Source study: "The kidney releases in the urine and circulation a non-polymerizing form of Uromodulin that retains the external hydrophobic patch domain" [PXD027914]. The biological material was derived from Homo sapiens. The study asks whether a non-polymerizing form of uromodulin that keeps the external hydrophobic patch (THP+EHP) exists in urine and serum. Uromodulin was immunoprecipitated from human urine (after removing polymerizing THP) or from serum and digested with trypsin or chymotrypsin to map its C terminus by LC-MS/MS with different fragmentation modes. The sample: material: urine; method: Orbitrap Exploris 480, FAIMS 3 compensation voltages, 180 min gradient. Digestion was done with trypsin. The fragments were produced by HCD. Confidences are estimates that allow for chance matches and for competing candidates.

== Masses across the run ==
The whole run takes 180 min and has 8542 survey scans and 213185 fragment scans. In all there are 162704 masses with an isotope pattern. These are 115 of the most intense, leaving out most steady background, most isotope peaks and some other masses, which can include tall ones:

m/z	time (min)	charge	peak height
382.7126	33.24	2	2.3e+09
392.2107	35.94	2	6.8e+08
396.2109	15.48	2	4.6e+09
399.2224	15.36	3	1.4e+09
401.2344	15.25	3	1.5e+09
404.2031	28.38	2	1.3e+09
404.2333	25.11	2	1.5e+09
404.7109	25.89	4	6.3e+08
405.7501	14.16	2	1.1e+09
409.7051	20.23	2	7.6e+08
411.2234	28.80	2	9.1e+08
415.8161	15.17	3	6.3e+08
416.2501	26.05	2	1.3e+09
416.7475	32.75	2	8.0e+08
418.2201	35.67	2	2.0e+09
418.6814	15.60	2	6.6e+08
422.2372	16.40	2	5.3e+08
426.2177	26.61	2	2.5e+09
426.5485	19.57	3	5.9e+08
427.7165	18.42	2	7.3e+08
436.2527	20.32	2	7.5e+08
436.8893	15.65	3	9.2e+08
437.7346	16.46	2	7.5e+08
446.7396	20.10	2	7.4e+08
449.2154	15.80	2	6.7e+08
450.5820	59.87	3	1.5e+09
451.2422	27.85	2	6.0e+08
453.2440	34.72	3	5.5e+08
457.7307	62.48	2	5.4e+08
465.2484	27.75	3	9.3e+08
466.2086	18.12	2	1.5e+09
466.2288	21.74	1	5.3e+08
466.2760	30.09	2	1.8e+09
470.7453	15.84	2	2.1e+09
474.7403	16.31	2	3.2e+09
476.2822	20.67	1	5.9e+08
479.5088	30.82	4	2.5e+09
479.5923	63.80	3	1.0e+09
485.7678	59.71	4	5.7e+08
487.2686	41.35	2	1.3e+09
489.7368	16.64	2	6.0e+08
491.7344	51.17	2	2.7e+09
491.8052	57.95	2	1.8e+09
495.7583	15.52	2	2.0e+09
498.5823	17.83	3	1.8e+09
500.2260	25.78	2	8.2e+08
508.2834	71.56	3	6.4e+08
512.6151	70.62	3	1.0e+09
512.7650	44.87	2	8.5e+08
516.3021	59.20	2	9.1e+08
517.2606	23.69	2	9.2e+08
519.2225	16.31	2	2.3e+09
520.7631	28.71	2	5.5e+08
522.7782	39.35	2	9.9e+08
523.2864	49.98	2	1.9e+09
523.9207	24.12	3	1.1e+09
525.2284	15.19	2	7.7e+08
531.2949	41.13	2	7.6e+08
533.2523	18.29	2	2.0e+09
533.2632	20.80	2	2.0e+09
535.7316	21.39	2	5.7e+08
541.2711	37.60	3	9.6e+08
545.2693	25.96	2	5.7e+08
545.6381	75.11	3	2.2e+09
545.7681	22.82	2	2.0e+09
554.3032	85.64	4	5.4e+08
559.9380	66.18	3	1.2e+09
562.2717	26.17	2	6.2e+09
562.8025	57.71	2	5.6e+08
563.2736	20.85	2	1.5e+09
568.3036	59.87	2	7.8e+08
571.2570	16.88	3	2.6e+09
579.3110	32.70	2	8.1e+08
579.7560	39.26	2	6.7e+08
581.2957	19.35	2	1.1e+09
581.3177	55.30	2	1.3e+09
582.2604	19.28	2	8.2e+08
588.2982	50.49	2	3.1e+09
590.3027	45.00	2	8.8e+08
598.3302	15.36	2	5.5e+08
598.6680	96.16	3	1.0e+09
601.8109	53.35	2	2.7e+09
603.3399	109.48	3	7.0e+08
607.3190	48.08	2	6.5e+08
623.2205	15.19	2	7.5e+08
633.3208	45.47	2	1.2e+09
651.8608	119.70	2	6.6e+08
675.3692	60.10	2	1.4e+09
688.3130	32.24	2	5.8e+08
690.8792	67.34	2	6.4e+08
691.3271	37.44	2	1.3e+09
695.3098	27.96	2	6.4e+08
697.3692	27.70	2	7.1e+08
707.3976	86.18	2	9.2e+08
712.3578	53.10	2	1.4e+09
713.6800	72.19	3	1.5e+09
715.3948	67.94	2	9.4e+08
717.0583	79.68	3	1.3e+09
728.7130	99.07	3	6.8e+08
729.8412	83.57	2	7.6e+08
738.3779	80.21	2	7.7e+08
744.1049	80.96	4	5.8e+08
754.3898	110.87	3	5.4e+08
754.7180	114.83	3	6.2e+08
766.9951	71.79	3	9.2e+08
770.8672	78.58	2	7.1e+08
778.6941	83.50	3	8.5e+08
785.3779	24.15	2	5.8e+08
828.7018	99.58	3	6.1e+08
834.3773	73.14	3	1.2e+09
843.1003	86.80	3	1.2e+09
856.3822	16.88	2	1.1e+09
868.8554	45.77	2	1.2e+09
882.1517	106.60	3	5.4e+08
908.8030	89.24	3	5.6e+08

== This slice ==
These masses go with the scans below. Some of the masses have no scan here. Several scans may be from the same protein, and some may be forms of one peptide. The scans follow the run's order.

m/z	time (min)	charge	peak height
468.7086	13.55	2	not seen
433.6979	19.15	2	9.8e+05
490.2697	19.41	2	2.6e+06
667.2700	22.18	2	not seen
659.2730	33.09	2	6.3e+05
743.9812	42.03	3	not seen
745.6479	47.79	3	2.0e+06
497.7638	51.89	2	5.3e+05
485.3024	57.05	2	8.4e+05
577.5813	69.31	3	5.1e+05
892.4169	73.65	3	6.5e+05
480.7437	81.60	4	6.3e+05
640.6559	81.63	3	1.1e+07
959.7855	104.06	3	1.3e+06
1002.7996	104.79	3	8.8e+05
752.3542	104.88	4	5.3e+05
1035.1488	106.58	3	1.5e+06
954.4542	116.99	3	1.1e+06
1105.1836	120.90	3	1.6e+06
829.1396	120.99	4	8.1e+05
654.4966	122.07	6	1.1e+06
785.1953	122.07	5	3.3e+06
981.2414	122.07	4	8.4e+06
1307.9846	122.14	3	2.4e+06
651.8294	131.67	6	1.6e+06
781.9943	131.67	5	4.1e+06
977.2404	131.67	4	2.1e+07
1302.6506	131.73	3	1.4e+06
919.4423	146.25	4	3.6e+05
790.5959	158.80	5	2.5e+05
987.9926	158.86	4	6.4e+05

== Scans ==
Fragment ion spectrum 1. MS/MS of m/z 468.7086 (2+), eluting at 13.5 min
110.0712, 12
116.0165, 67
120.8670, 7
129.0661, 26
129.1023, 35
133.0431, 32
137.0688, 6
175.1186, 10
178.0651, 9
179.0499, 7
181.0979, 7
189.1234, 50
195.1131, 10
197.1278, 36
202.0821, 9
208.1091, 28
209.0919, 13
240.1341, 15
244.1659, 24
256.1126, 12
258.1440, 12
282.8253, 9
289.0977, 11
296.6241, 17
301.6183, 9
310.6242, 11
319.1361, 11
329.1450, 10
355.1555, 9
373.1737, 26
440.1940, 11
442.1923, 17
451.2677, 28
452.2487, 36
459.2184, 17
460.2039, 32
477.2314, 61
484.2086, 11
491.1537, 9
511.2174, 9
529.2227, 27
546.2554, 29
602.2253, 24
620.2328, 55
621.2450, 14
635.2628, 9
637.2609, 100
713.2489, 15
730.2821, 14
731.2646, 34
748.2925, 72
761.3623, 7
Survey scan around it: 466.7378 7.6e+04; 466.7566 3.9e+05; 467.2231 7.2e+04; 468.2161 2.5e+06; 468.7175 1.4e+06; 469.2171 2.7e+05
Interpreted peaks:
189.1234: y2
258.1440: b2
373.1737: b3
460.2039: b4
620.2328: b5
310.6242: b5^2
748.2925: b6
240.1341: b2-H2O
355.1555: b3-H2O
442.1923: b4-H2O
602.2253: b5-H2O
301.6183: b5-H2O^2
730.2821: b6-H2O
731.2646: b6-NH3
491.1537: int DSC(+57.02)Q
133.0431: imm C(cam)
First choice: KEDSC(+57.02)QLG
Est. probability: 98%

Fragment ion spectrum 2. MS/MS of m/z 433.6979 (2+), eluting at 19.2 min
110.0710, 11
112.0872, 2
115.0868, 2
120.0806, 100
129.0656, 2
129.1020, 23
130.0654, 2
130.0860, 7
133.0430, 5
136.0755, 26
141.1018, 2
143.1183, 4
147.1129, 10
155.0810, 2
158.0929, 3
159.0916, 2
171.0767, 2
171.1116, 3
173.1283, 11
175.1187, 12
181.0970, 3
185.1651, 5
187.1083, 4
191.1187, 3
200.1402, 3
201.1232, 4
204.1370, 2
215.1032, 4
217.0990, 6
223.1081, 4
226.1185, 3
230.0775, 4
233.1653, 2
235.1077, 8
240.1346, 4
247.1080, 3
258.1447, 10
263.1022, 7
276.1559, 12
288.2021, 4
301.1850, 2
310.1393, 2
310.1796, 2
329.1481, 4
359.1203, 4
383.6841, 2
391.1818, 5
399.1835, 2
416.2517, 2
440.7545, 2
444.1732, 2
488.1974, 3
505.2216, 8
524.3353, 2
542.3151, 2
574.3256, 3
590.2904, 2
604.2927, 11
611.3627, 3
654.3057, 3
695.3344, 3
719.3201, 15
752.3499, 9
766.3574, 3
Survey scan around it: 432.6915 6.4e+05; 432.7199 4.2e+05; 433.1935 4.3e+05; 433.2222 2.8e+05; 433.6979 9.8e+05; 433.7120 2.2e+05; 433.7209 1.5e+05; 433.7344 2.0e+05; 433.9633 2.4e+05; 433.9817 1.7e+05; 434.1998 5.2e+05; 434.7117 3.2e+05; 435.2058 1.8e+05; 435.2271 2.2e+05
Interpreted peaks:
147.1129: y1
276.1559: y2
391.1818: y3
505.2216: y4
604.2927: y5
719.3201: y6
263.1022: b2
129.1020: y1-H2O
130.0860: y1-NH3
258.1447: y2-H2O
488.1974: y4-NH3
235.1077: a2
187.1083: int DV-CO
215.1032: int DV
230.0775: int ND
329.1481: int DVN
359.1203: int NDE
444.1732: int DVND
120.0806: imm F
First choice: FDVNDEK
Est. probability: 99%

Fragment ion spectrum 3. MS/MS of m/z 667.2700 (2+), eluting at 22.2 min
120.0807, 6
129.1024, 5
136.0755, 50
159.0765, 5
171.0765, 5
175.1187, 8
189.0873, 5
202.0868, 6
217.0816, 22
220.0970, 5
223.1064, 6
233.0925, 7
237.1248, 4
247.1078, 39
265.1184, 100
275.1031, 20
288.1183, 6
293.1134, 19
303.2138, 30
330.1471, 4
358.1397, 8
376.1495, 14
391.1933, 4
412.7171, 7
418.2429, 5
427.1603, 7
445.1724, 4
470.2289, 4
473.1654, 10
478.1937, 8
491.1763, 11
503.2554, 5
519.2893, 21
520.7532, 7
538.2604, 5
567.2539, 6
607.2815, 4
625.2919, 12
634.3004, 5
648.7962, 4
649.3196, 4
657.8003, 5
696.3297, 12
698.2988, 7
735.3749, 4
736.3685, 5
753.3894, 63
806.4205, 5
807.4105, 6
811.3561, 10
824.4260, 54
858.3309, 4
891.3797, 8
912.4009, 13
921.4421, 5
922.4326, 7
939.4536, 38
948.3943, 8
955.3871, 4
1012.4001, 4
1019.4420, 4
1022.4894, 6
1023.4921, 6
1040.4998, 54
Interpreted peaks:
175.1187: y1
567.2539: y5
698.2988: y6
858.3309: y7
955.3871: y8
478.1937: y8^2
1012.4001: y9
503.2554: y5-CH4SO
634.3004: y6-CH4SO
891.3797: y8-CH4SO
1019.4420: y10-CH4SO
233.0925: b2-H2O
223.1064: a2
136.0755: imm Y
First choice: YSAGPC(+57.02)MGM(+15.99)TSR
Est. probability: 80%

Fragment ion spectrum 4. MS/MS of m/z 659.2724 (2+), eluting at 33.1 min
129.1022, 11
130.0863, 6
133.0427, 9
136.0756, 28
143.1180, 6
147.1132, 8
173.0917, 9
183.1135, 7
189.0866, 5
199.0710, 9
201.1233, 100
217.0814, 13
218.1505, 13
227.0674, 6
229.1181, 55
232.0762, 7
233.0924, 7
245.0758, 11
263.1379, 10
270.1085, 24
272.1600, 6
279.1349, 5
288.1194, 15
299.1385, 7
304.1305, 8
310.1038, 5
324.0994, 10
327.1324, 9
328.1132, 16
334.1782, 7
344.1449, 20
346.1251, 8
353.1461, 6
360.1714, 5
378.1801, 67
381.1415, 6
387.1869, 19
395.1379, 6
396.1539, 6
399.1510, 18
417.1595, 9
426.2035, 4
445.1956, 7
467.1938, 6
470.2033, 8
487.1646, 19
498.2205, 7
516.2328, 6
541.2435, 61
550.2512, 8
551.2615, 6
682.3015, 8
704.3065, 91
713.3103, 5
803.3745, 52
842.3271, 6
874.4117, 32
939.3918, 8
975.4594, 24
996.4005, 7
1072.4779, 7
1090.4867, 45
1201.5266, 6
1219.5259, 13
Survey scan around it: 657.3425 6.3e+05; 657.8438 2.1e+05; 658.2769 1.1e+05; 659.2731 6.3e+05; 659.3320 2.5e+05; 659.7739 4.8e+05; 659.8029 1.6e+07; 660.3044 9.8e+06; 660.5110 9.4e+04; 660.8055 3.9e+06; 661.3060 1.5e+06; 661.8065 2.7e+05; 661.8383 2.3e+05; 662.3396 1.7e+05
Interpreted peaks:
551.2615: y5
682.3015: y6
842.3271: y7
939.3918: y8
470.2033: y8^2
996.4005: y9
233.0924: b2-H2O
304.1305: b3-H2O
133.0427: imm C(cam)
136.0756: imm Y
First choice: YSAGPC(+57.02)MGMTSR
Est. probability: 90%

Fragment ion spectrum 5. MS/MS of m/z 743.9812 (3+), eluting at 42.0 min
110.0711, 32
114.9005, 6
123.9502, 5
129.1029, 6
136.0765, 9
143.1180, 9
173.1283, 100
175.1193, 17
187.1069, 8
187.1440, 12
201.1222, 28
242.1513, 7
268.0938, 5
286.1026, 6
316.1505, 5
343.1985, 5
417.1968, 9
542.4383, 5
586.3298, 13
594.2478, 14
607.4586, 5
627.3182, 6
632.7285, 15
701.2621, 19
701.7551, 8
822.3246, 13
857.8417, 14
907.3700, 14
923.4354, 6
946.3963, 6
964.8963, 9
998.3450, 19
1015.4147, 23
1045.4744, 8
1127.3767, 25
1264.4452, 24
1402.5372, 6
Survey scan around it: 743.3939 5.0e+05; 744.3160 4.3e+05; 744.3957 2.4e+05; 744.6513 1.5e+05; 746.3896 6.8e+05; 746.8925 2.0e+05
Interpreted peaks:
175.1193: y1
594.2478: y4
998.3450: y7
1127.3767: y8
1264.4452: y9
632.7285: y9^2
701.2621: y10^2
822.3246: y12^2
857.8417: y13^2
907.3700: y14^2
964.8963: y15^2
1015.4147: y16^2
201.1222: b2
417.1968: b4
173.1283: a2
316.1505: int TDV
110.0711: imm H
First choice: SLTDVALEHHEEC(+57.02)DC(+57.02)VC(+57.02)R
Est. probability: 99%

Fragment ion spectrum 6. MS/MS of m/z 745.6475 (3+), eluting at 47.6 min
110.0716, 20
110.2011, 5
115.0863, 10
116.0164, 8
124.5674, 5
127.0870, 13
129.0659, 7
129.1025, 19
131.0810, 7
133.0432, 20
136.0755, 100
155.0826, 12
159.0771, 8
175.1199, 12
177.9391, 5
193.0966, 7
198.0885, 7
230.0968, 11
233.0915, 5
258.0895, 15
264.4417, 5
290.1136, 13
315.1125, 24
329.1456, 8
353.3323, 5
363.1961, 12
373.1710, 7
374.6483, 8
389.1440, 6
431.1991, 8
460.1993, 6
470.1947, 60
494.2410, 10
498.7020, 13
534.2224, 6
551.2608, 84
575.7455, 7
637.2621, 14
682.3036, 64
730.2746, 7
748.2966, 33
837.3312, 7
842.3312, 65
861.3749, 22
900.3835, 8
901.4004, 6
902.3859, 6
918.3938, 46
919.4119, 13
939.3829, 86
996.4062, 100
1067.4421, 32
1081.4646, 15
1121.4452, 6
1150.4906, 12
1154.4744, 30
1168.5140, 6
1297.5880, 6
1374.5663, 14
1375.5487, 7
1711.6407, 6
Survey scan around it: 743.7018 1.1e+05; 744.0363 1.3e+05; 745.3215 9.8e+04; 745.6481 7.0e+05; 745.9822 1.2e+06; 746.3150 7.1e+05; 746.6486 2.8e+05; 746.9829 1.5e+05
Relative to scan 4, the neutral mass is about 917.39 Da heavier. Recurring here: that scan's y5, y6, y7, y8, y8^2 and y9.
Interpreted peaks:
175.1199: y1
363.1961: y3
494.2410: y4
551.2608: y5
682.3036: y6
842.3312: y7
939.3829: y8
470.1947: y8^2
996.4062: y9
498.7020: y9^2
1067.4421: y10
534.2224: y10^2
1154.4744: y11
1374.5663: y13
373.1710: b3
460.1993: b4
748.2966: b6
374.6483: b6^2
861.3749: b7
431.1991: b7^2
918.3938: b8
1081.4646: b9
1168.5140: b10
730.2746: b6-H2O
900.3835: b8-H2O
1150.4906: b10-H2O
575.7455: b10-H2O^2
127.0870: int GP-CO
129.0659: int AG
131.0810: int SA-CO
155.0826: int GP
159.0771: int SA
230.0968: int PC(+57.02)-CO
258.0895: int PC(+57.02)
315.1125: int GPC(+57.02)
133.0432: imm C(cam)
136.0755: imm Y
First choice: KEDSC(+57.02)QLGYSAGPC(+57.02)MGMTSR
Est. probability: 99%

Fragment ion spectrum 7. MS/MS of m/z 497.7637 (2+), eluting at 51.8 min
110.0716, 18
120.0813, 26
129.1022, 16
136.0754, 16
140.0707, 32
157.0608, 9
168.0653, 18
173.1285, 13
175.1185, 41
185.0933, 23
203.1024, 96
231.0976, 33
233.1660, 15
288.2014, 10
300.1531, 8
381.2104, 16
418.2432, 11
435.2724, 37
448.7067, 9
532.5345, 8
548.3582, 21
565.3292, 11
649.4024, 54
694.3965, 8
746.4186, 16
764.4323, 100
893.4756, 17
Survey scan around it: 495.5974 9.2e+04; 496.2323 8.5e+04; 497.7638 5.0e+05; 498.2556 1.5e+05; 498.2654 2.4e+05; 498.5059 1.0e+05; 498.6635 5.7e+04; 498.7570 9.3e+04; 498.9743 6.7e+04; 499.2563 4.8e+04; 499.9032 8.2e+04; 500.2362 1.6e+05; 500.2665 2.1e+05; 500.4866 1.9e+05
Interpreted peaks:
175.1185: y1
288.2014: y2
435.2724: y3
548.3582: y4
649.4024: y5
764.4323: y6
893.4756: y7
231.0976: b2
418.2432: y3-NH3
746.4186: y6-H2O
203.1024: a2
120.0813: imm F
First choice: TEDTIFLR
Est. probability: 99%

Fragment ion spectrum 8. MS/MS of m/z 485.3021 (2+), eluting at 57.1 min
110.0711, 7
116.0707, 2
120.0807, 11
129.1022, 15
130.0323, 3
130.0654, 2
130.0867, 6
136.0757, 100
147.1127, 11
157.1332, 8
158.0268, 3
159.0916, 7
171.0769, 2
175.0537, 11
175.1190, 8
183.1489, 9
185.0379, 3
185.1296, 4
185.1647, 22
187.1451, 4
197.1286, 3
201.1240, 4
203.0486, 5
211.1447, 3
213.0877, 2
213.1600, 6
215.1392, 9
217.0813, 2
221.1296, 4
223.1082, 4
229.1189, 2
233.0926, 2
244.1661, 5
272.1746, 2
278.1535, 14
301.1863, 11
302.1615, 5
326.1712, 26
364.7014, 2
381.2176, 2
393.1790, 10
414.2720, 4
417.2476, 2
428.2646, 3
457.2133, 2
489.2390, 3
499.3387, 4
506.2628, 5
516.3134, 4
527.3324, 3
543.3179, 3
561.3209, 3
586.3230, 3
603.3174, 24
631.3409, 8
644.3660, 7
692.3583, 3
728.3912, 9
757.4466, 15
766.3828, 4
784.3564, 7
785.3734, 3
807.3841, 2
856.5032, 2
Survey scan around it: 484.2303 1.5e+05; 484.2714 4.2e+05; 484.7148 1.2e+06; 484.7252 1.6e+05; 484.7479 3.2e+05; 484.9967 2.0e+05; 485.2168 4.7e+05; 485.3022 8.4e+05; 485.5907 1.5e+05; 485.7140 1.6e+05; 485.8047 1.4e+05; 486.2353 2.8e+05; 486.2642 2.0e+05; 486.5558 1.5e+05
Interpreted peaks:
147.1127: y1
244.1661: y2
301.1863: y3
414.2720: y4
543.3179: y5
644.3660: y6
757.4466: y7
856.5032: y8
213.1600: b2
129.1022: y1-H2O
130.0867: y1-NH3
185.1647: a2
First choice: LVLTEIGPK
Est. probability: 99%

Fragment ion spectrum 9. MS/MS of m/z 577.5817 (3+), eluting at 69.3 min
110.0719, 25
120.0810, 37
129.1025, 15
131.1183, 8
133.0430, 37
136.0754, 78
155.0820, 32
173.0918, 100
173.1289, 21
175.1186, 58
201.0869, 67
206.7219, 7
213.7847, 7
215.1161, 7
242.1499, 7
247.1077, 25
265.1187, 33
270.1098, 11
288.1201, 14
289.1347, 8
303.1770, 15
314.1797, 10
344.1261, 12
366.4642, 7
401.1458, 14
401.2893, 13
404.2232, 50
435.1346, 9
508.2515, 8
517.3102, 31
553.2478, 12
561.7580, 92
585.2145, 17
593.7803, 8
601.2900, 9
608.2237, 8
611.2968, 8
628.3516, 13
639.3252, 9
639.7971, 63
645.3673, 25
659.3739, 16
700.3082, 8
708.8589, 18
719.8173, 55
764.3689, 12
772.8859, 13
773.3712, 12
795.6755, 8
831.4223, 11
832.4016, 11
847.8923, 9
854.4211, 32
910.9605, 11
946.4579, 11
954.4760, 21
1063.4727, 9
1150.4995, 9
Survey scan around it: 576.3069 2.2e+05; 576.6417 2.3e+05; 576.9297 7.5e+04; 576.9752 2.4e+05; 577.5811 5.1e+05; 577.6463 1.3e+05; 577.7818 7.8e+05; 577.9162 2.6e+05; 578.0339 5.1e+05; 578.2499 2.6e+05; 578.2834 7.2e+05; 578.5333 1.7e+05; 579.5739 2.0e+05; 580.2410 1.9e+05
Interpreted peaks:
175.1186: y1
401.2893: y3
659.3739: y5
831.4223: y7
561.7580: y10^2
611.2968: y11^2
639.7971: y12^2
719.8173: y13^2
553.2478: y10-NH3^2
435.1346: b3-H2O
265.1187: a2
133.0430: imm C(cam)
136.0754: imm Y
First choice: EYC(+57.02)GVPGDGDEELLR and a sodium ion in place of a proton (+21.982 Da), position not fixed by the fragments
Est. probability: 90%

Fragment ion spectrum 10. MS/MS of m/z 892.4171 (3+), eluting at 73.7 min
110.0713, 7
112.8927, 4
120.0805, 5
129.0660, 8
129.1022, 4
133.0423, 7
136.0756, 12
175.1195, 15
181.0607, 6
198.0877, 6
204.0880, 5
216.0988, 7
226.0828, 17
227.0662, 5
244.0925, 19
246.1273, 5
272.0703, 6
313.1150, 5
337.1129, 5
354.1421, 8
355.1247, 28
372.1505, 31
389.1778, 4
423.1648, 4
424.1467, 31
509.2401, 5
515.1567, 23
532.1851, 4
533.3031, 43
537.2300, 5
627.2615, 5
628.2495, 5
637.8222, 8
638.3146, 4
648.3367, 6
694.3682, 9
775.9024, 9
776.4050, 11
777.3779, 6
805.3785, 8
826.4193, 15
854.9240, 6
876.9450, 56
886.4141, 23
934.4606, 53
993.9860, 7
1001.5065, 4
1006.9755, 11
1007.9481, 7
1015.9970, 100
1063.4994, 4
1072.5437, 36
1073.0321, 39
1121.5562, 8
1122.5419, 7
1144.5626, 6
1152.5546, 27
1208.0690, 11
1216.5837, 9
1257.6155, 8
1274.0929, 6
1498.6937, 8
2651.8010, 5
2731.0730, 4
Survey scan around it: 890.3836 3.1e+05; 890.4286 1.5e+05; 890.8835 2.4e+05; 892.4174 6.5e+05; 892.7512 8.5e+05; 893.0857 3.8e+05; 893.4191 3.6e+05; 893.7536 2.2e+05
Interpreted peaks:
175.1195: y1
533.3031: y5
648.3367: y6
777.3779: y7
637.8222: y11^2
694.3682: y12^2
775.9024: y13^2
826.4193: y14^2
876.9450: y15^2
934.4606: y16^2
1015.9970: y17^2
1072.5437: y18^2
1152.5546: y19^2
1216.5837: y20^2
1274.0929: y21^2
244.0925: b2
372.1505: b3
532.1851: b4
1257.6155: y11-NH3
1006.9755: y17-H2O^2
1208.0690: y20-NH3^2
226.0828: b2-H2O
227.0662: b2-NH3
354.1421: b3-H2O
355.1247: b3-NH3
515.1567: b4-NH3
627.2615: b5-H2O
628.2495: b5-NH3
216.0988: a2
886.4141: p-H2O^3
133.0423: imm C(cam)
136.0756: imm Y
776.4050: y13^2 13C
First choice: QDQC(+57.02)IYN(+0.98)TTYLNVQREN(+0.98)GTISR
Est. probability: 99%

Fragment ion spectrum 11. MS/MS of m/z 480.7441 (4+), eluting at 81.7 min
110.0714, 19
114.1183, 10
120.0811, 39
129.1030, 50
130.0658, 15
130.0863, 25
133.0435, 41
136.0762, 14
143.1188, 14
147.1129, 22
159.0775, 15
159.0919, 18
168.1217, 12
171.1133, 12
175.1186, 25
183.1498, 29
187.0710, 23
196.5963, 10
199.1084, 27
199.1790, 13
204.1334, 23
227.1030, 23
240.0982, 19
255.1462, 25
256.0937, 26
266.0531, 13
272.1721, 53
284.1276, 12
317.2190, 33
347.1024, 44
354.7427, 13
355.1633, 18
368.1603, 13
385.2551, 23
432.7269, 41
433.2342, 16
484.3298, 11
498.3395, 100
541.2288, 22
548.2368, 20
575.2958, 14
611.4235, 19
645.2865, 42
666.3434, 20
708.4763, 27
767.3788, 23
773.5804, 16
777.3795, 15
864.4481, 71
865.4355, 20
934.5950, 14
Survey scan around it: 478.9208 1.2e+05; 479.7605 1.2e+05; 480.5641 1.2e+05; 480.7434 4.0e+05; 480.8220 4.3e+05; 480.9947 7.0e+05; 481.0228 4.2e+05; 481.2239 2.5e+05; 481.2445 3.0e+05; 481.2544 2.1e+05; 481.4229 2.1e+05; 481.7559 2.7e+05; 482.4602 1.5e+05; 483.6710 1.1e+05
Interpreted peaks:
175.1186: y1
272.1721: y2
385.2551: y3
498.3395: y4
611.4235: y5
708.4763: y6
354.7427: y6^2
187.0710: b2
347.1024: b3
255.1462: y2-NH3
159.0775: a2
355.1633: int QEP
541.2288: int PGEQE
133.0435: imm C(cam)
First choice: GEC(+57.02)VPGEQEPEPILIPR
Est. probability: 99%

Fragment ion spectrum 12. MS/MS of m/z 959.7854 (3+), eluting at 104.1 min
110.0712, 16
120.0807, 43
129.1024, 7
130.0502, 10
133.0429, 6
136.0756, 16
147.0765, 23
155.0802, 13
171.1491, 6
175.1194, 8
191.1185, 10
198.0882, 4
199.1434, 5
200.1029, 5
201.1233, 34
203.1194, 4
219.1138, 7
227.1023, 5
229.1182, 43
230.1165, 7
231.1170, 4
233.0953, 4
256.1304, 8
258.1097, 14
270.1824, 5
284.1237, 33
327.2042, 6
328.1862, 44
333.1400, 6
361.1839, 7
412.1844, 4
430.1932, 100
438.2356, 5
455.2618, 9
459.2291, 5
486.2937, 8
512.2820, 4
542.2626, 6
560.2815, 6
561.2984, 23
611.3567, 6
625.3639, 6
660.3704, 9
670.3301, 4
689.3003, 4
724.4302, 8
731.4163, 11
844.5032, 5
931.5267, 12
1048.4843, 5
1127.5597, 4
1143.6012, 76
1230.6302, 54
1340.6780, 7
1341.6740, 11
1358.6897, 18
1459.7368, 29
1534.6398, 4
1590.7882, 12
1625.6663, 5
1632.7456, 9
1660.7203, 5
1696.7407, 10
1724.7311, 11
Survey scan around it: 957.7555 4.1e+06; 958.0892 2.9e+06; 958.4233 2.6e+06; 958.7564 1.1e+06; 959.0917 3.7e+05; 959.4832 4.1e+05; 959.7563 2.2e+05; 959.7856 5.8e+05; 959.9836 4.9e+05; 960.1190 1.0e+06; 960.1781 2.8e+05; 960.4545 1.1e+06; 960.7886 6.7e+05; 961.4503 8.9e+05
Interpreted peaks:
147.0765: y1
333.1400: y3
430.1932: y4
689.3003: y6
199.1434: b2
270.1824: b3
455.2618: b5
611.3567: b7
724.4302: b8
130.0502: y1-NH3
258.1097: y2-H2O
412.1844: y4-H2O
438.2356: b5-NH3
171.1491: a2
284.1237: int PGE
327.2042: int GVGI
120.0807: imm F
133.0429: imm C(cam)
First choice: VVAQGVGIPEDSIFTM(+15.99)ADRGEC(+57.02)VPGEQ
Est. probability: 85%

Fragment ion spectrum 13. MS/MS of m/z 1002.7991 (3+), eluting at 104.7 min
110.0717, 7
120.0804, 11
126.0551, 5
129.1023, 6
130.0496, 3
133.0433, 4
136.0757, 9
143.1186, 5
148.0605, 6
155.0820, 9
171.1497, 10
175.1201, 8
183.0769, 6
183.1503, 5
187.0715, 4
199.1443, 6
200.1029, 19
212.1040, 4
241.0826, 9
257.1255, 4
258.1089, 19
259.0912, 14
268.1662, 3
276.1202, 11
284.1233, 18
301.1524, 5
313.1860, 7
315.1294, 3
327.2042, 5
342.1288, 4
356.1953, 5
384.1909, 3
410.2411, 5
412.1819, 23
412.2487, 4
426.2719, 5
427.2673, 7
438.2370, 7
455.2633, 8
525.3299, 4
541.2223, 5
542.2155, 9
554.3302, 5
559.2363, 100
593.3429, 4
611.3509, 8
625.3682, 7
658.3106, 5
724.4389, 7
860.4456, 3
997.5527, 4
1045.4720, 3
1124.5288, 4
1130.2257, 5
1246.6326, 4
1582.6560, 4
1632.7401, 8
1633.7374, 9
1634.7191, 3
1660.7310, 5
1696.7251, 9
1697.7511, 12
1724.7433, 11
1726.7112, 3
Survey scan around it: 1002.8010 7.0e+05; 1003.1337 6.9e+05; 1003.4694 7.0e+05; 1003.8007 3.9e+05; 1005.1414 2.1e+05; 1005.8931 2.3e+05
Against scan 12, this peptide measures about 129.04 Da heavier. The peaks in common include scan 12's b2, b5, b7 and b8. Shifted by that mass: scan 12's y1 to 276.1202 (y2 here), y4 to 559.2363 (y5 here).
Interpreted peaks:
148.0605: y1
276.1202: y2
559.2363: y5
658.3106: y6
199.1443: b2
455.2633: b5
554.3302: b6
611.3509: b7
724.4389: b8
130.0496: y1-H2O
258.1089: y2-H2O
259.0912: y2-NH3
541.2223: y5-H2O
542.2155: y5-NH3
438.2370: b5-NH3
593.3429: b7-H2O
171.1497: a2
427.2673: a5
155.0820: int PG
187.0715: int AD
200.1029: int AQ
257.1255: int AQG
268.1662: int GIP
284.1233: int PGE
315.1294: int GEQ
327.2042: int GVGI
342.1288: int PED
356.1953: int VAQG
412.1819: int PGEQ
120.0804: imm F
133.0433: imm C(cam)
First choice: VVAQGVGIPEDSIFTM(+15.99)ADRGEC(+57.02)VPGEQE
Est. probability: 85%

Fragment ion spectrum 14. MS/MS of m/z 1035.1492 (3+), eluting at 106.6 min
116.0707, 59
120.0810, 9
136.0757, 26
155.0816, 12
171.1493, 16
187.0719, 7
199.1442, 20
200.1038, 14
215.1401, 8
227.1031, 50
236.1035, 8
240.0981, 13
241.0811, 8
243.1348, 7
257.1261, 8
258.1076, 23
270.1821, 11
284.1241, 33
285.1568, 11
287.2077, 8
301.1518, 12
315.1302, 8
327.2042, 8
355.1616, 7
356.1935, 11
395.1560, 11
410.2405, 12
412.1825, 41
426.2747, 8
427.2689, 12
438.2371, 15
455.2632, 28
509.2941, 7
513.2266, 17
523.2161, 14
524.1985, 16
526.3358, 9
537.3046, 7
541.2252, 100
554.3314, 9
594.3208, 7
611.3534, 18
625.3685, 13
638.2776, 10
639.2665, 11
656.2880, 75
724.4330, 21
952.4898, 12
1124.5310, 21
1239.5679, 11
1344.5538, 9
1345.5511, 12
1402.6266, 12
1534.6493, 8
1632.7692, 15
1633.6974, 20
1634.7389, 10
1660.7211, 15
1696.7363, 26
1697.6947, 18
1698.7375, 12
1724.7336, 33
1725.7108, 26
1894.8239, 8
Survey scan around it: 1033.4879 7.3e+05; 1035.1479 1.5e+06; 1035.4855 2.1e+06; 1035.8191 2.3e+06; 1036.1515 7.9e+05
Compared with scan 13, this peptide measures about 97.05 Da heavier. The peaks in common include scan 13's b2, b5, b6, b7 and b8. Shifted by that mass: that scan's y5 to 656.2880 (y6 here).
Interpreted peaks:
116.0707: y1
656.2880: y6
199.1442: b2
270.1821: b3
455.2632: b5
554.3314: b6
611.3534: b7
724.4330: b8
227.1031: y2-H2O
355.1616: y3-H2O
541.2252: y5-H2O
638.2776: y6-H2O
639.2665: y6-NH3
438.2371: b5-NH3
537.3046: b6-NH3
594.3208: b7-NH3
171.1493: a2
427.2689: a5
526.3358: a6
155.0816: int PG
187.0719: int AD
200.1038: int AQ
240.0981: int EQ-H2O
257.1261: int AQG
258.1076: int EQ
284.1241: int PGE
285.1568: int QGV
315.1302: int GEQ
327.2042: int GVGI
356.1935: int VAQG
412.1825: int PGEQ
120.0810: imm F
First choice: VVAQGVGIPEDSIFTM(+15.99)ADRGEC(+57.02)VPGEQEP
Est. probability: 85%

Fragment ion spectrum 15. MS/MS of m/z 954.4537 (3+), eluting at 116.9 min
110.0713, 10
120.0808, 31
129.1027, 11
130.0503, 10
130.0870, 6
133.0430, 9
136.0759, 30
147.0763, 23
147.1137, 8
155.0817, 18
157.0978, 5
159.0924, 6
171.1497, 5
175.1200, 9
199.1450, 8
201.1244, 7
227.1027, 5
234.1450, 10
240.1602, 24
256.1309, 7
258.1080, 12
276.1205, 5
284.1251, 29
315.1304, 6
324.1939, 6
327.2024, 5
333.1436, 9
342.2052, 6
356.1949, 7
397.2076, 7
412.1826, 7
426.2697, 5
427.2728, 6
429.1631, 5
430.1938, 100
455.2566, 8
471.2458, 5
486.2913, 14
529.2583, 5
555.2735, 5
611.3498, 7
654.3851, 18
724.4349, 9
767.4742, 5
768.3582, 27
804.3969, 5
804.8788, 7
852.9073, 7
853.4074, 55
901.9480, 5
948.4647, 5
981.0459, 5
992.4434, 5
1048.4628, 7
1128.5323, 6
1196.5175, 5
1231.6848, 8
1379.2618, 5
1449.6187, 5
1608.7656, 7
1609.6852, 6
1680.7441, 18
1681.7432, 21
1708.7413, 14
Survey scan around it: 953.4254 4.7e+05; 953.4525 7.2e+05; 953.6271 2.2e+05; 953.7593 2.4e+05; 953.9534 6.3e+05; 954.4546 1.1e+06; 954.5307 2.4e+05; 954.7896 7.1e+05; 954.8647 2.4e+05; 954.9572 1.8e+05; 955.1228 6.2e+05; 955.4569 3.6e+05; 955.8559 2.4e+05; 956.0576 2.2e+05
Against scan 12, this peptide measures about 16.00 Da lighter. The peaks in common include that scan's b2, b5, b7, b8, y1, y3 and y4.
Interpreted peaks:
147.0763: y1
276.1205: y2
333.1436: y3
430.1938: y4
529.2583: y5
1449.6187: y13
199.1450: b2
455.2566: b5
611.3498: b7
724.4349: b8
130.0503: y1-NH3
258.1080: y2-H2O
315.1304: y3-H2O
412.1826: y4-H2O
171.1497: a2
948.4647: p-H2O^3
284.1251: int PGE
327.2024: int GVGI
356.1949: int VAQG
397.2076: int GIPE
429.1631: int PEDS
120.0808: imm F
133.0430: imm C(cam)
First choice: VVAQGVGIPEDSIFTMADRGEC(+57.02)VPGEQ
Est. probability: 90%

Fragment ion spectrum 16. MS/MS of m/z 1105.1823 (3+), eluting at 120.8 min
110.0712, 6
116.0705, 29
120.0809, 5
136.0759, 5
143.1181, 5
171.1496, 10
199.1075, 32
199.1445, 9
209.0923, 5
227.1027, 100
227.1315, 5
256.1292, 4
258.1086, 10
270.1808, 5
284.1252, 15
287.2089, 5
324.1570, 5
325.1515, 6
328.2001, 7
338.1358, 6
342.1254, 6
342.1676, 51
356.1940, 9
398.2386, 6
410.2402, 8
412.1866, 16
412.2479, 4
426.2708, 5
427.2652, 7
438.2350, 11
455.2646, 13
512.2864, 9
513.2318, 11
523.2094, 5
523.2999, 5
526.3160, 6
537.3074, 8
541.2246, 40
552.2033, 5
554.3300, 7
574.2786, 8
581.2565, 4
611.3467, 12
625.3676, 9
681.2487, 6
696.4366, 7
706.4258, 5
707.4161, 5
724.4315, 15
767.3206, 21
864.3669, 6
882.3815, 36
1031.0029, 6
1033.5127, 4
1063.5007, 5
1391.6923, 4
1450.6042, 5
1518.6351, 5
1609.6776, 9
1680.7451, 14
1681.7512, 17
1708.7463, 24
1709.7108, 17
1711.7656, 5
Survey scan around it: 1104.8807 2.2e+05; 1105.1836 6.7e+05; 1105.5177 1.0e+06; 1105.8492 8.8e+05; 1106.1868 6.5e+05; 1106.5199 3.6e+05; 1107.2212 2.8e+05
Relative to scan 15, this peptide measures about 452.19 Da heavier. Shared peaks include that scan's b2, b5, b7 and b8. Shifted by that mass: scan 15's y4 to 882.3815 (y8 here).
Interpreted peaks:
116.0705: y1
342.1676: y3
882.3815: y8
199.1445: b2
270.1808: b3
398.2386: b4
455.2646: b5
554.3300: b6
611.3467: b7
724.4315: b8
227.1027: y2-H2O
324.1570: y3-H2O
581.2565: y5-H2O
767.3206: y7-H2O
864.3669: y8-H2O
438.2350: b5-NH3
537.3074: b6-NH3
706.4258: b8-H2O
707.4161: b8-NH3
171.1496: a2
427.2652: a5
696.4366: a8
258.1086: int EQ
284.1252: int PGE
356.1940: int VAQG
541.2246: int PGEQE
120.0809: imm F
First choice: VVAQGVGIPEDSIFTMADRGEC(+57.02)VPGEQEPEP
Est. probability: 90%

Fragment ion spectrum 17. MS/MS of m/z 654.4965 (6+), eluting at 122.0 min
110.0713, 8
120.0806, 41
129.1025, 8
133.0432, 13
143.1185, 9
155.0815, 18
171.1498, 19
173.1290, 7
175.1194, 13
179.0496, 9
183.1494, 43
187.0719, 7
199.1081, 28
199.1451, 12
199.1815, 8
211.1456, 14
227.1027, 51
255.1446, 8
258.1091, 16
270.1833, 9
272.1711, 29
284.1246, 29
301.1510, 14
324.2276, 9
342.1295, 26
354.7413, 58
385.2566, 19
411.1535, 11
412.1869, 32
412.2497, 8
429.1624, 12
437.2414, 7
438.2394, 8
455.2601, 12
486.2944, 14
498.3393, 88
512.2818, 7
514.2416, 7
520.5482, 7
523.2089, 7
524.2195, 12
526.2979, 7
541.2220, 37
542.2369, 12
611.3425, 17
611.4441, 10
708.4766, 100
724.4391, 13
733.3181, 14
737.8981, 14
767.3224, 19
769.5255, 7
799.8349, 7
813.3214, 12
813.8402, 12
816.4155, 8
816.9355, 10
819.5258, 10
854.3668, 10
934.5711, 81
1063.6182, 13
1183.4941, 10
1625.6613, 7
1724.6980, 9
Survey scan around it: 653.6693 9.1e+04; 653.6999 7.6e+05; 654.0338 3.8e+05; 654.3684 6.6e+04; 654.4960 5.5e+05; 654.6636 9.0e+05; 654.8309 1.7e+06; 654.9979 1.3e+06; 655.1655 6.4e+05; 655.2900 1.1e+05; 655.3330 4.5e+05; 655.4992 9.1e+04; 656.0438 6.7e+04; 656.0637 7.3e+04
Relative to scan 14, the neutral mass is about 818.51 Da heavier. Shared peaks include scan 14's b2, b3, b5, b7 and b8. Moved by the same mass: scan 14's y1 to 934.5711 (y8 here).
Interpreted peaks:
175.1194: y1
272.1711: y2
385.2566: y3
498.3393: y4
708.4766: y6
354.7413: y6^2
934.5711: y8
1063.6182: y9
737.8981: y13^2
199.1451: b2
270.1833: b3
455.2601: b5
611.3425: b7
724.4391: b8
255.1446: y2-NH3
438.2394: b5-NH3
171.1498: a2
155.0815: int PG
183.1494: int IP-CO
187.0719: int AD
199.1081: int PE-CO
211.1456: int IP
227.1027: int PE
258.1091: int EQ
284.1246: int PGE
324.2276: int PIL
342.1295: int PED
429.1624: int PEDS
437.2414: int PEPI
541.2220: int PGEQE
120.0806: imm F
133.0432: imm C(cam)
First choice: VVAQGVGIPEDSIFTM(+15.99)ADRGEC(+57.02)VPGEQEPEPILIPR
Est. probability: 90%

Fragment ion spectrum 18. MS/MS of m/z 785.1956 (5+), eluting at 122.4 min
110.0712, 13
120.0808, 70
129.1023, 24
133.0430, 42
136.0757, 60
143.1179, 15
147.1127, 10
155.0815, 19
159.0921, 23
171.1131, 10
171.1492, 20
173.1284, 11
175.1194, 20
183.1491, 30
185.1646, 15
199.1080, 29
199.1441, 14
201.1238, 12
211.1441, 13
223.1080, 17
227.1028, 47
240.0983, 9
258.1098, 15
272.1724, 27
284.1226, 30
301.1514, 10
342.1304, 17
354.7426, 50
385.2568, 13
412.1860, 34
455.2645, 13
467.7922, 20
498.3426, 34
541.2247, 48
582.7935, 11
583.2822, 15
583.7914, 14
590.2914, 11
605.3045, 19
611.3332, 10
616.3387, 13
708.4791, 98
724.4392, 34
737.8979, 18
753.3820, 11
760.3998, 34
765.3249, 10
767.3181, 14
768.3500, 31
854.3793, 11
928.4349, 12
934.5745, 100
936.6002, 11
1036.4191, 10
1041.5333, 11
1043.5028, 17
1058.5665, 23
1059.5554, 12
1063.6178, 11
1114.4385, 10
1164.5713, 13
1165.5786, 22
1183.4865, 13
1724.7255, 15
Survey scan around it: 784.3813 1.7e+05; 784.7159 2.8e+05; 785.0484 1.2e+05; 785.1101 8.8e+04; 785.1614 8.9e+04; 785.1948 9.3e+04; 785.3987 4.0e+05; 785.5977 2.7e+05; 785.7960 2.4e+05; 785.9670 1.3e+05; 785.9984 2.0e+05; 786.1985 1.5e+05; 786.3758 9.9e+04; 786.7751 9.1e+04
The same neutral mass as scan 17, in a different charge state and at about the same time. Recurring here: scan 17's y2, y3, y4, y6, y6^2, y8, y9 and y13^2.
Interpreted peaks:
175.1194: y1
272.1724: y2
385.2568: y3
498.3426: y4
708.4791: y6
354.7426: y6^2
934.5745: y8
467.7922: y8^2
1063.6178: y9
737.8979: y13^2
199.1441: b2
455.2645: b5
724.4392: b8
171.1492: a2
284.1226: int PGE
342.1304: int PED
412.1860: int PGEQ
541.2247: int PGEQE
120.0808: imm F
133.0430: imm C(cam)
First choice: VVAQGVGIPEDSIFTM(+15.99)ADRGEC(+57.02)VPGEQEPEPILIPR
Est. probability: 90%

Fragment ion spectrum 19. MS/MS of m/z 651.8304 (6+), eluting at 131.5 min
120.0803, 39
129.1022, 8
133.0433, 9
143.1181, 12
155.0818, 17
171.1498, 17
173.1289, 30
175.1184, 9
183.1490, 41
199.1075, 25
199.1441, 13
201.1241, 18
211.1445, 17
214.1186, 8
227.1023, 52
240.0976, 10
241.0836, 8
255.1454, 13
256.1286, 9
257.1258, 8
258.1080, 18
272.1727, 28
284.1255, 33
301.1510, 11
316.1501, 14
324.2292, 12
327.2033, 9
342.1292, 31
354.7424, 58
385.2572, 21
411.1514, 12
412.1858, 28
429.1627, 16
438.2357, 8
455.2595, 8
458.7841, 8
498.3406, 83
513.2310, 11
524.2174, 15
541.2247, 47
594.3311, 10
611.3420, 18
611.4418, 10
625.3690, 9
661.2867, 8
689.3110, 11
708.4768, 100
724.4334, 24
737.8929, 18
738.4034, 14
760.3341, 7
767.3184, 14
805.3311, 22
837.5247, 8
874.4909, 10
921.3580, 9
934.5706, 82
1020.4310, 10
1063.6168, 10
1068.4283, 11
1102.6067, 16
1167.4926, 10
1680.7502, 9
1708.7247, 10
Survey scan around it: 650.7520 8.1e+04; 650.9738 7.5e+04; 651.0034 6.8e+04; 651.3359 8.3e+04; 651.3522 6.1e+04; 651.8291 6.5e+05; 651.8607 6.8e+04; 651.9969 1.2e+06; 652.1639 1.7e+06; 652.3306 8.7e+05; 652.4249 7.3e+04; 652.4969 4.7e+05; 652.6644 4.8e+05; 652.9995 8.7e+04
Against scan 17, this peptide measures about 16.00 Da lighter. Recurring here: that scan's y2, y3, y4, y6, y6^2, y8, y9 and y13^2.
Interpreted peaks:
175.1184: y1
272.1727: y2
385.2572: y3
498.3406: y4
708.4768: y6
354.7424: y6^2
837.5247: y7
934.5706: y8
1063.6168: y9
737.8929: y13^2
199.1441: b2
455.2595: b5
611.3420: b7
724.4334: b8
255.1454: y2-NH3
458.7841: y8-H2O^2
438.2357: b5-NH3
594.3311: b7-NH3
171.1498: a2
155.0818: int PG
173.1289: int SI-CO
183.1490: int IP-CO
199.1075: int PE-CO
201.1241: int SI
211.1445: int IP
214.1186: int GVG
227.1023: int PE
240.0976: int EQ-H2O
257.1258: int AQG
258.1080: int EQ
284.1255: int PGE
316.1501: int DSI
324.2292: int PIL
327.2033: int GVGI
342.1292: int PED
412.1858: int PGEQ
429.1627: int PEDS
541.2247: int PGEQE
689.3110: int PEDSIF
120.0803: imm F
133.0433: imm C(cam)
First choice: VVAQGVGIPEDSIFTMADRGEC(+57.02)VPGEQEPEPILIPR
Est. probability: 90%

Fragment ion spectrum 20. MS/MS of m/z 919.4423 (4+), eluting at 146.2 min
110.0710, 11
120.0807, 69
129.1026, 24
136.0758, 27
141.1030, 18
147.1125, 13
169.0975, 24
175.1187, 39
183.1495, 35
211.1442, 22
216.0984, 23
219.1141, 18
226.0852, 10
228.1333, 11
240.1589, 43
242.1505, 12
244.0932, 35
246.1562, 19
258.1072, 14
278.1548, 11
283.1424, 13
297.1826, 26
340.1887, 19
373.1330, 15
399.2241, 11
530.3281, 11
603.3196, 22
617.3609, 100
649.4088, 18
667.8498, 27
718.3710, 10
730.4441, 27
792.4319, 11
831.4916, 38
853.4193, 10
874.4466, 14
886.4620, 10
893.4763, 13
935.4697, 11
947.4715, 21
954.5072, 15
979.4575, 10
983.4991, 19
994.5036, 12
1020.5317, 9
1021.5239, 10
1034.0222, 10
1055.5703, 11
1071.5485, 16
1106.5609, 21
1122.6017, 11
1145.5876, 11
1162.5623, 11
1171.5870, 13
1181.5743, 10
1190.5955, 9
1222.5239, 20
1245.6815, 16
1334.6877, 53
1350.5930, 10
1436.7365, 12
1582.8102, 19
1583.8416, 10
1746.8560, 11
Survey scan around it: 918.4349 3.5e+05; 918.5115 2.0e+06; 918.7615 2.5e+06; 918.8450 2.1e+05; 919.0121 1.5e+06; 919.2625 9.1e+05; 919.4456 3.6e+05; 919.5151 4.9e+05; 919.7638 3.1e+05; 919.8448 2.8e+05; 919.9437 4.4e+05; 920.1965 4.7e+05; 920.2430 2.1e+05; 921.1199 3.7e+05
Relative to scan 7, the neutral mass is about 2680.23 Da heavier. The peaks in common include that scan's y1, y5 and y7.
Interpreted peaks:
175.1187: y1
649.4088: y5
893.4763: y7
994.5036: y8
1122.6017: y9
1334.6877: y11
667.8498: y11^2
718.3710: y12^2
1582.8102: y13
1106.5609: y18^2
244.0932: b2
373.1330: b3
1222.5239: b10
226.0852: b2-H2O
216.0984: a2
120.0807: imm F
136.0758: imm Y
First choice: NEEYN(+0.98)KSVQEIQATFFYFTPN(+0.98)KTEDTIFLR
Est. probability: 60%
Runners-up: NEEYNKSVQ(+0.98)EIQATFFYFTPN(+0.98)KTEDTIFLR 20%
Same sequence; the site is what is uncertain.

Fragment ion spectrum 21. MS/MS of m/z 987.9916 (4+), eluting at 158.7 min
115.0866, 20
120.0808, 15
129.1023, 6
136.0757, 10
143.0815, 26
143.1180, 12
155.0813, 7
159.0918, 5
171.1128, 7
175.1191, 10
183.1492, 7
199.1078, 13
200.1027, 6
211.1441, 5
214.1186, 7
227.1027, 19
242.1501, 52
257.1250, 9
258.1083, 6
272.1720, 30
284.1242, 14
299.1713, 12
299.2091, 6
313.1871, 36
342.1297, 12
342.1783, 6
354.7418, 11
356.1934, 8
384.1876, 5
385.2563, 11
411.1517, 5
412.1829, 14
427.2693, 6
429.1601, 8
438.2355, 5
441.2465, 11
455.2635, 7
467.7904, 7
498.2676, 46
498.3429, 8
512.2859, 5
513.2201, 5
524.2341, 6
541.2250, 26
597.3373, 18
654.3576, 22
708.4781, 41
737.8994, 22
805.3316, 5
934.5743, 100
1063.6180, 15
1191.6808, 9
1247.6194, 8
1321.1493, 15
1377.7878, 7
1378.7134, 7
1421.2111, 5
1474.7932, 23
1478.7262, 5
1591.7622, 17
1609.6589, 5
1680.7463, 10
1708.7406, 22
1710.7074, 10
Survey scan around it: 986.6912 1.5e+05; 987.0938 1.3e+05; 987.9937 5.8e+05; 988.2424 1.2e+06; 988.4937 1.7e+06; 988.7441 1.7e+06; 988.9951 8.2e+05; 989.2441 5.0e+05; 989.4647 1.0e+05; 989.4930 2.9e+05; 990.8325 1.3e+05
Compared with scan 19, the neutral mass is about 43.00 Da heavier. Shared peaks include that scan's y2, y3, y4, y6, y6^2, y8, y9 and y13^2. Moved by the same mass: that scan's b2 to 242.1501, b5 to 498.2676.
Interpreted peaks:
175.1191: y1
272.1720: y2
385.2563: y3
498.3429: y4
708.4781: y6
354.7418: y6^2
934.5743: y8
467.7904: y8^2
1063.6180: y9
1191.6808: y10
1474.7932: y13
737.8994: y13^2
1247.6194: y22^2
1321.1493: y23^2
1421.2111: y25^2
1478.7262: y26^2
1591.7622: y28^2
143.0815: b1
242.1501: b2
313.1871: b3
441.2465: b4
498.2676: b5
597.3373: b6
654.3576: b7
115.0866: a1
143.1180: int VA-CO
155.0813: int PG
171.1128: int VA
183.1492: int IP-CO
199.1078: int PE-CO
200.1027: int AQ
211.1441: int IP
214.1186: int GVG
227.1027: int PE
257.1250: int AQG
258.1083: int EQ
284.1242: int PGE
299.1713: int VAQ
342.1297: int PED
342.1783: int QGVG
356.1934: int VAQG
412.1829: int PGEQ
429.1601: int PEDS
541.2250: int PGEQE
120.0808: imm F
First choice: (+43.01)-VVAQGVGIPEDSIFTMADRGEC(+57.02)VPGEQEPEPILIPR
Est. probability: 90%

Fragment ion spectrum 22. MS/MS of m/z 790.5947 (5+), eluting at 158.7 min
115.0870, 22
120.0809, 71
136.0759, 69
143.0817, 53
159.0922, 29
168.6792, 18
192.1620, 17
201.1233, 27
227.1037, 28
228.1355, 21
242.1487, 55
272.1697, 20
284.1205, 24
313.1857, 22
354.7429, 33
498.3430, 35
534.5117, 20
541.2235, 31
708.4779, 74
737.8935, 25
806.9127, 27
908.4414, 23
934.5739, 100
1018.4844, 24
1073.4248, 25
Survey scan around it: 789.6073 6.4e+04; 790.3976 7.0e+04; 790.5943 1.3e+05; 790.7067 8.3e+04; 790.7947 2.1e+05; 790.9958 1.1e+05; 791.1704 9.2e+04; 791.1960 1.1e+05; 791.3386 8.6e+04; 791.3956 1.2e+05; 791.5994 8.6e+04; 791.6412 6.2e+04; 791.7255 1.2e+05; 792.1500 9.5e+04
Interpreted peaks:
272.1697: y2
498.3430: y4
708.4779: y6
354.7429: y6^2
934.5739: y8
737.8935: y13^2
143.0817: b1
242.1487: b2
313.1857: b3
115.0870: a1
201.1233: int SI
227.1037: int PE
541.2235: int PGEQE
120.0809: imm F
First choice: (+43.01)-VVAQGVGIPEDSIFTMADRGEC(+57.02)VPGEQEPEPILIPR
Est. probability: 40%

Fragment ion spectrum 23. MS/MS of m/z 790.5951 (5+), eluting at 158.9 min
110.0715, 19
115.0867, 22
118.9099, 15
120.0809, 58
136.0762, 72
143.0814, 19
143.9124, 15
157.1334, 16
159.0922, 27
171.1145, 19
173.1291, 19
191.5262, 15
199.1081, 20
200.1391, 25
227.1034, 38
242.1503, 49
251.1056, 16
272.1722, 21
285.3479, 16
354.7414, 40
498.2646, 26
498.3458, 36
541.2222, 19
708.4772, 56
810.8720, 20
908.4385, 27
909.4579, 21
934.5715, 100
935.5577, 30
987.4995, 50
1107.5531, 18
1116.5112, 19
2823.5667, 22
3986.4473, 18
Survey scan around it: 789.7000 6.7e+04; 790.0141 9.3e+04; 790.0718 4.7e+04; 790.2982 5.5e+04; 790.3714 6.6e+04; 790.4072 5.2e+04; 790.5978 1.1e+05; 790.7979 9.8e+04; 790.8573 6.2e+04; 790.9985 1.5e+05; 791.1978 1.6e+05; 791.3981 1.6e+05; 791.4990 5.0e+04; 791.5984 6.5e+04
Interpreted peaks:
272.1722: y2
498.3458: y4
708.4772: y6
354.7414: y6^2
934.5715: y8
143.0814: b1
242.1503: b2
498.2646: b5
115.0867: a1
171.1145: int VA
199.1081: int PE-CO
227.1034: int PE
541.2222: int PGEQE
120.0809: imm F
First choice: (+43.01)-VVAQGVGIPEDSIFTMADRGEC(+57.02)VPGEQEPEPILIPR
Est. probability: 40%

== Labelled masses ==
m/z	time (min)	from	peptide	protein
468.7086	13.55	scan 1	KEDSC(+57.02)QLG	AMBP
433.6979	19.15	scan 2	FDVNDEK	ORM1
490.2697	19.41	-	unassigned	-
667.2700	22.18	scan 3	YSAGPC(+57.02)MGM(+15.99)TSR (uncertain)	AMBP, if the peptide is right
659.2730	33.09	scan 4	YSAGPC(+57.02)MGMTSR	AMBP
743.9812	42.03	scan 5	SLTDVALEHHEEC(+57.02)DC(+57.02)VC(+57.02)R	PDGFC
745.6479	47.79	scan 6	KEDSC(+57.02)QLGYSAGPC(+57.02)MGMTSR	AMBP
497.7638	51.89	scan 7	TEDTIFLR	ORM1 (or a close relative)
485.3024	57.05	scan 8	LVLTEIGPK	IMPA2
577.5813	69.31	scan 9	EYC(+57.02)GVPGDGDEELLR plus a sodium ion in place of a proton (+21.982 Da), site not determined	AMBP
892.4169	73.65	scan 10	QDQC(+57.02)IYN(+0.98)TTYLNVQREN(+0.98)GTISR	ORM1
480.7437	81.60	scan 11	GEC(+57.02)VPGEQEPEPILIPR	AMBP
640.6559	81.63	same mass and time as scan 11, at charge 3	GEC(+57.02)VPGEQEPEPILIPR	AMBP
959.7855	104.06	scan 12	VVAQGVGIPEDSIFTM(+15.99)ADRGEC(+57.02)VPGEQ	AMBP
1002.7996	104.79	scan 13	VVAQGVGIPEDSIFTM(+15.99)ADRGEC(+57.02)VPGEQE	AMBP
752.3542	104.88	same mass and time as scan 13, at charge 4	VVAQGVGIPEDSIFTM(+15.99)ADRGEC(+57.02)VPGEQE	AMBP
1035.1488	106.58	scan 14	VVAQGVGIPEDSIFTM(+15.99)ADRGEC(+57.02)VPGEQEP	AMBP
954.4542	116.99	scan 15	VVAQGVGIPEDSIFTMADRGEC(+57.02)VPGEQ	AMBP
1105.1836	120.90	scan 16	VVAQGVGIPEDSIFTMADRGEC(+57.02)VPGEQEPEP	AMBP
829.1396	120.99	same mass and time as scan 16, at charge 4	VVAQGVGIPEDSIFTMADRGEC(+57.02)VPGEQEPEP	AMBP
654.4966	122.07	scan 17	VVAQGVGIPEDSIFTM(+15.99)ADRGEC(+57.02)VPGEQEPEPILIPR	AMBP
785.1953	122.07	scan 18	VVAQGVGIPEDSIFTM(+15.99)ADRGEC(+57.02)VPGEQEPEPILIPR	AMBP
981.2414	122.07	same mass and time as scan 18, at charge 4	VVAQGVGIPEDSIFTM(+15.99)ADRGEC(+57.02)VPGEQEPEPILIPR	AMBP
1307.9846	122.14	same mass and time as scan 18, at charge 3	VVAQGVGIPEDSIFTM(+15.99)ADRGEC(+57.02)VPGEQEPEPILIPR	AMBP
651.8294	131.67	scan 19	VVAQGVGIPEDSIFTMADRGEC(+57.02)VPGEQEPEPILIPR	AMBP
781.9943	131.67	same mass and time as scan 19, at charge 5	VVAQGVGIPEDSIFTMADRGEC(+57.02)VPGEQEPEPILIPR	AMBP
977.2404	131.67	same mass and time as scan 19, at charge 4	VVAQGVGIPEDSIFTMADRGEC(+57.02)VPGEQEPEPILIPR	AMBP
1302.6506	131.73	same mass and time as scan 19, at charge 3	VVAQGVGIPEDSIFTMADRGEC(+57.02)VPGEQEPEPILIPR	AMBP
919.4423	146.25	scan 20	NEEYN(+0.98)KSVQEIQATFFYFTPN(+0.98)KTEDTIFLR (uncertain)	ORM1 (or a close relative), if the peptide is right
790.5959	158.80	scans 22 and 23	(+43.01)-VVAQGVGIPEDSIFTMADRGEC(+57.02)VPGEQEPEPILIPR (only a guess)	AMBP, if the peptide is right
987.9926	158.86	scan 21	(+43.01)-VVAQGVGIPEDSIFTMADRGEC(+57.02)VPGEQEPEPILIPR	AMBP

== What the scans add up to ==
- Scans 1, 4, 6, 9, 11, 12, 13, 14, 15, 16, 17, 18, 19 and 21: 10 peptides of Protein AMBP (AMBP, P02760). These scans cover residues 167-202, 227-246 and 335-349 of its 352 residues. Scans 3, 22 and 23 may belong here too.
- Scans 2, 7 and 10: 3 peptides of Alpha-1-acid glycoprotein 1 (ORM1, P02763). These scans cover residues 74-81, 87-108 and 132-138 of its 201 residues. 1 of the peptides could also come from a close relative. Scan 20 may belong here too.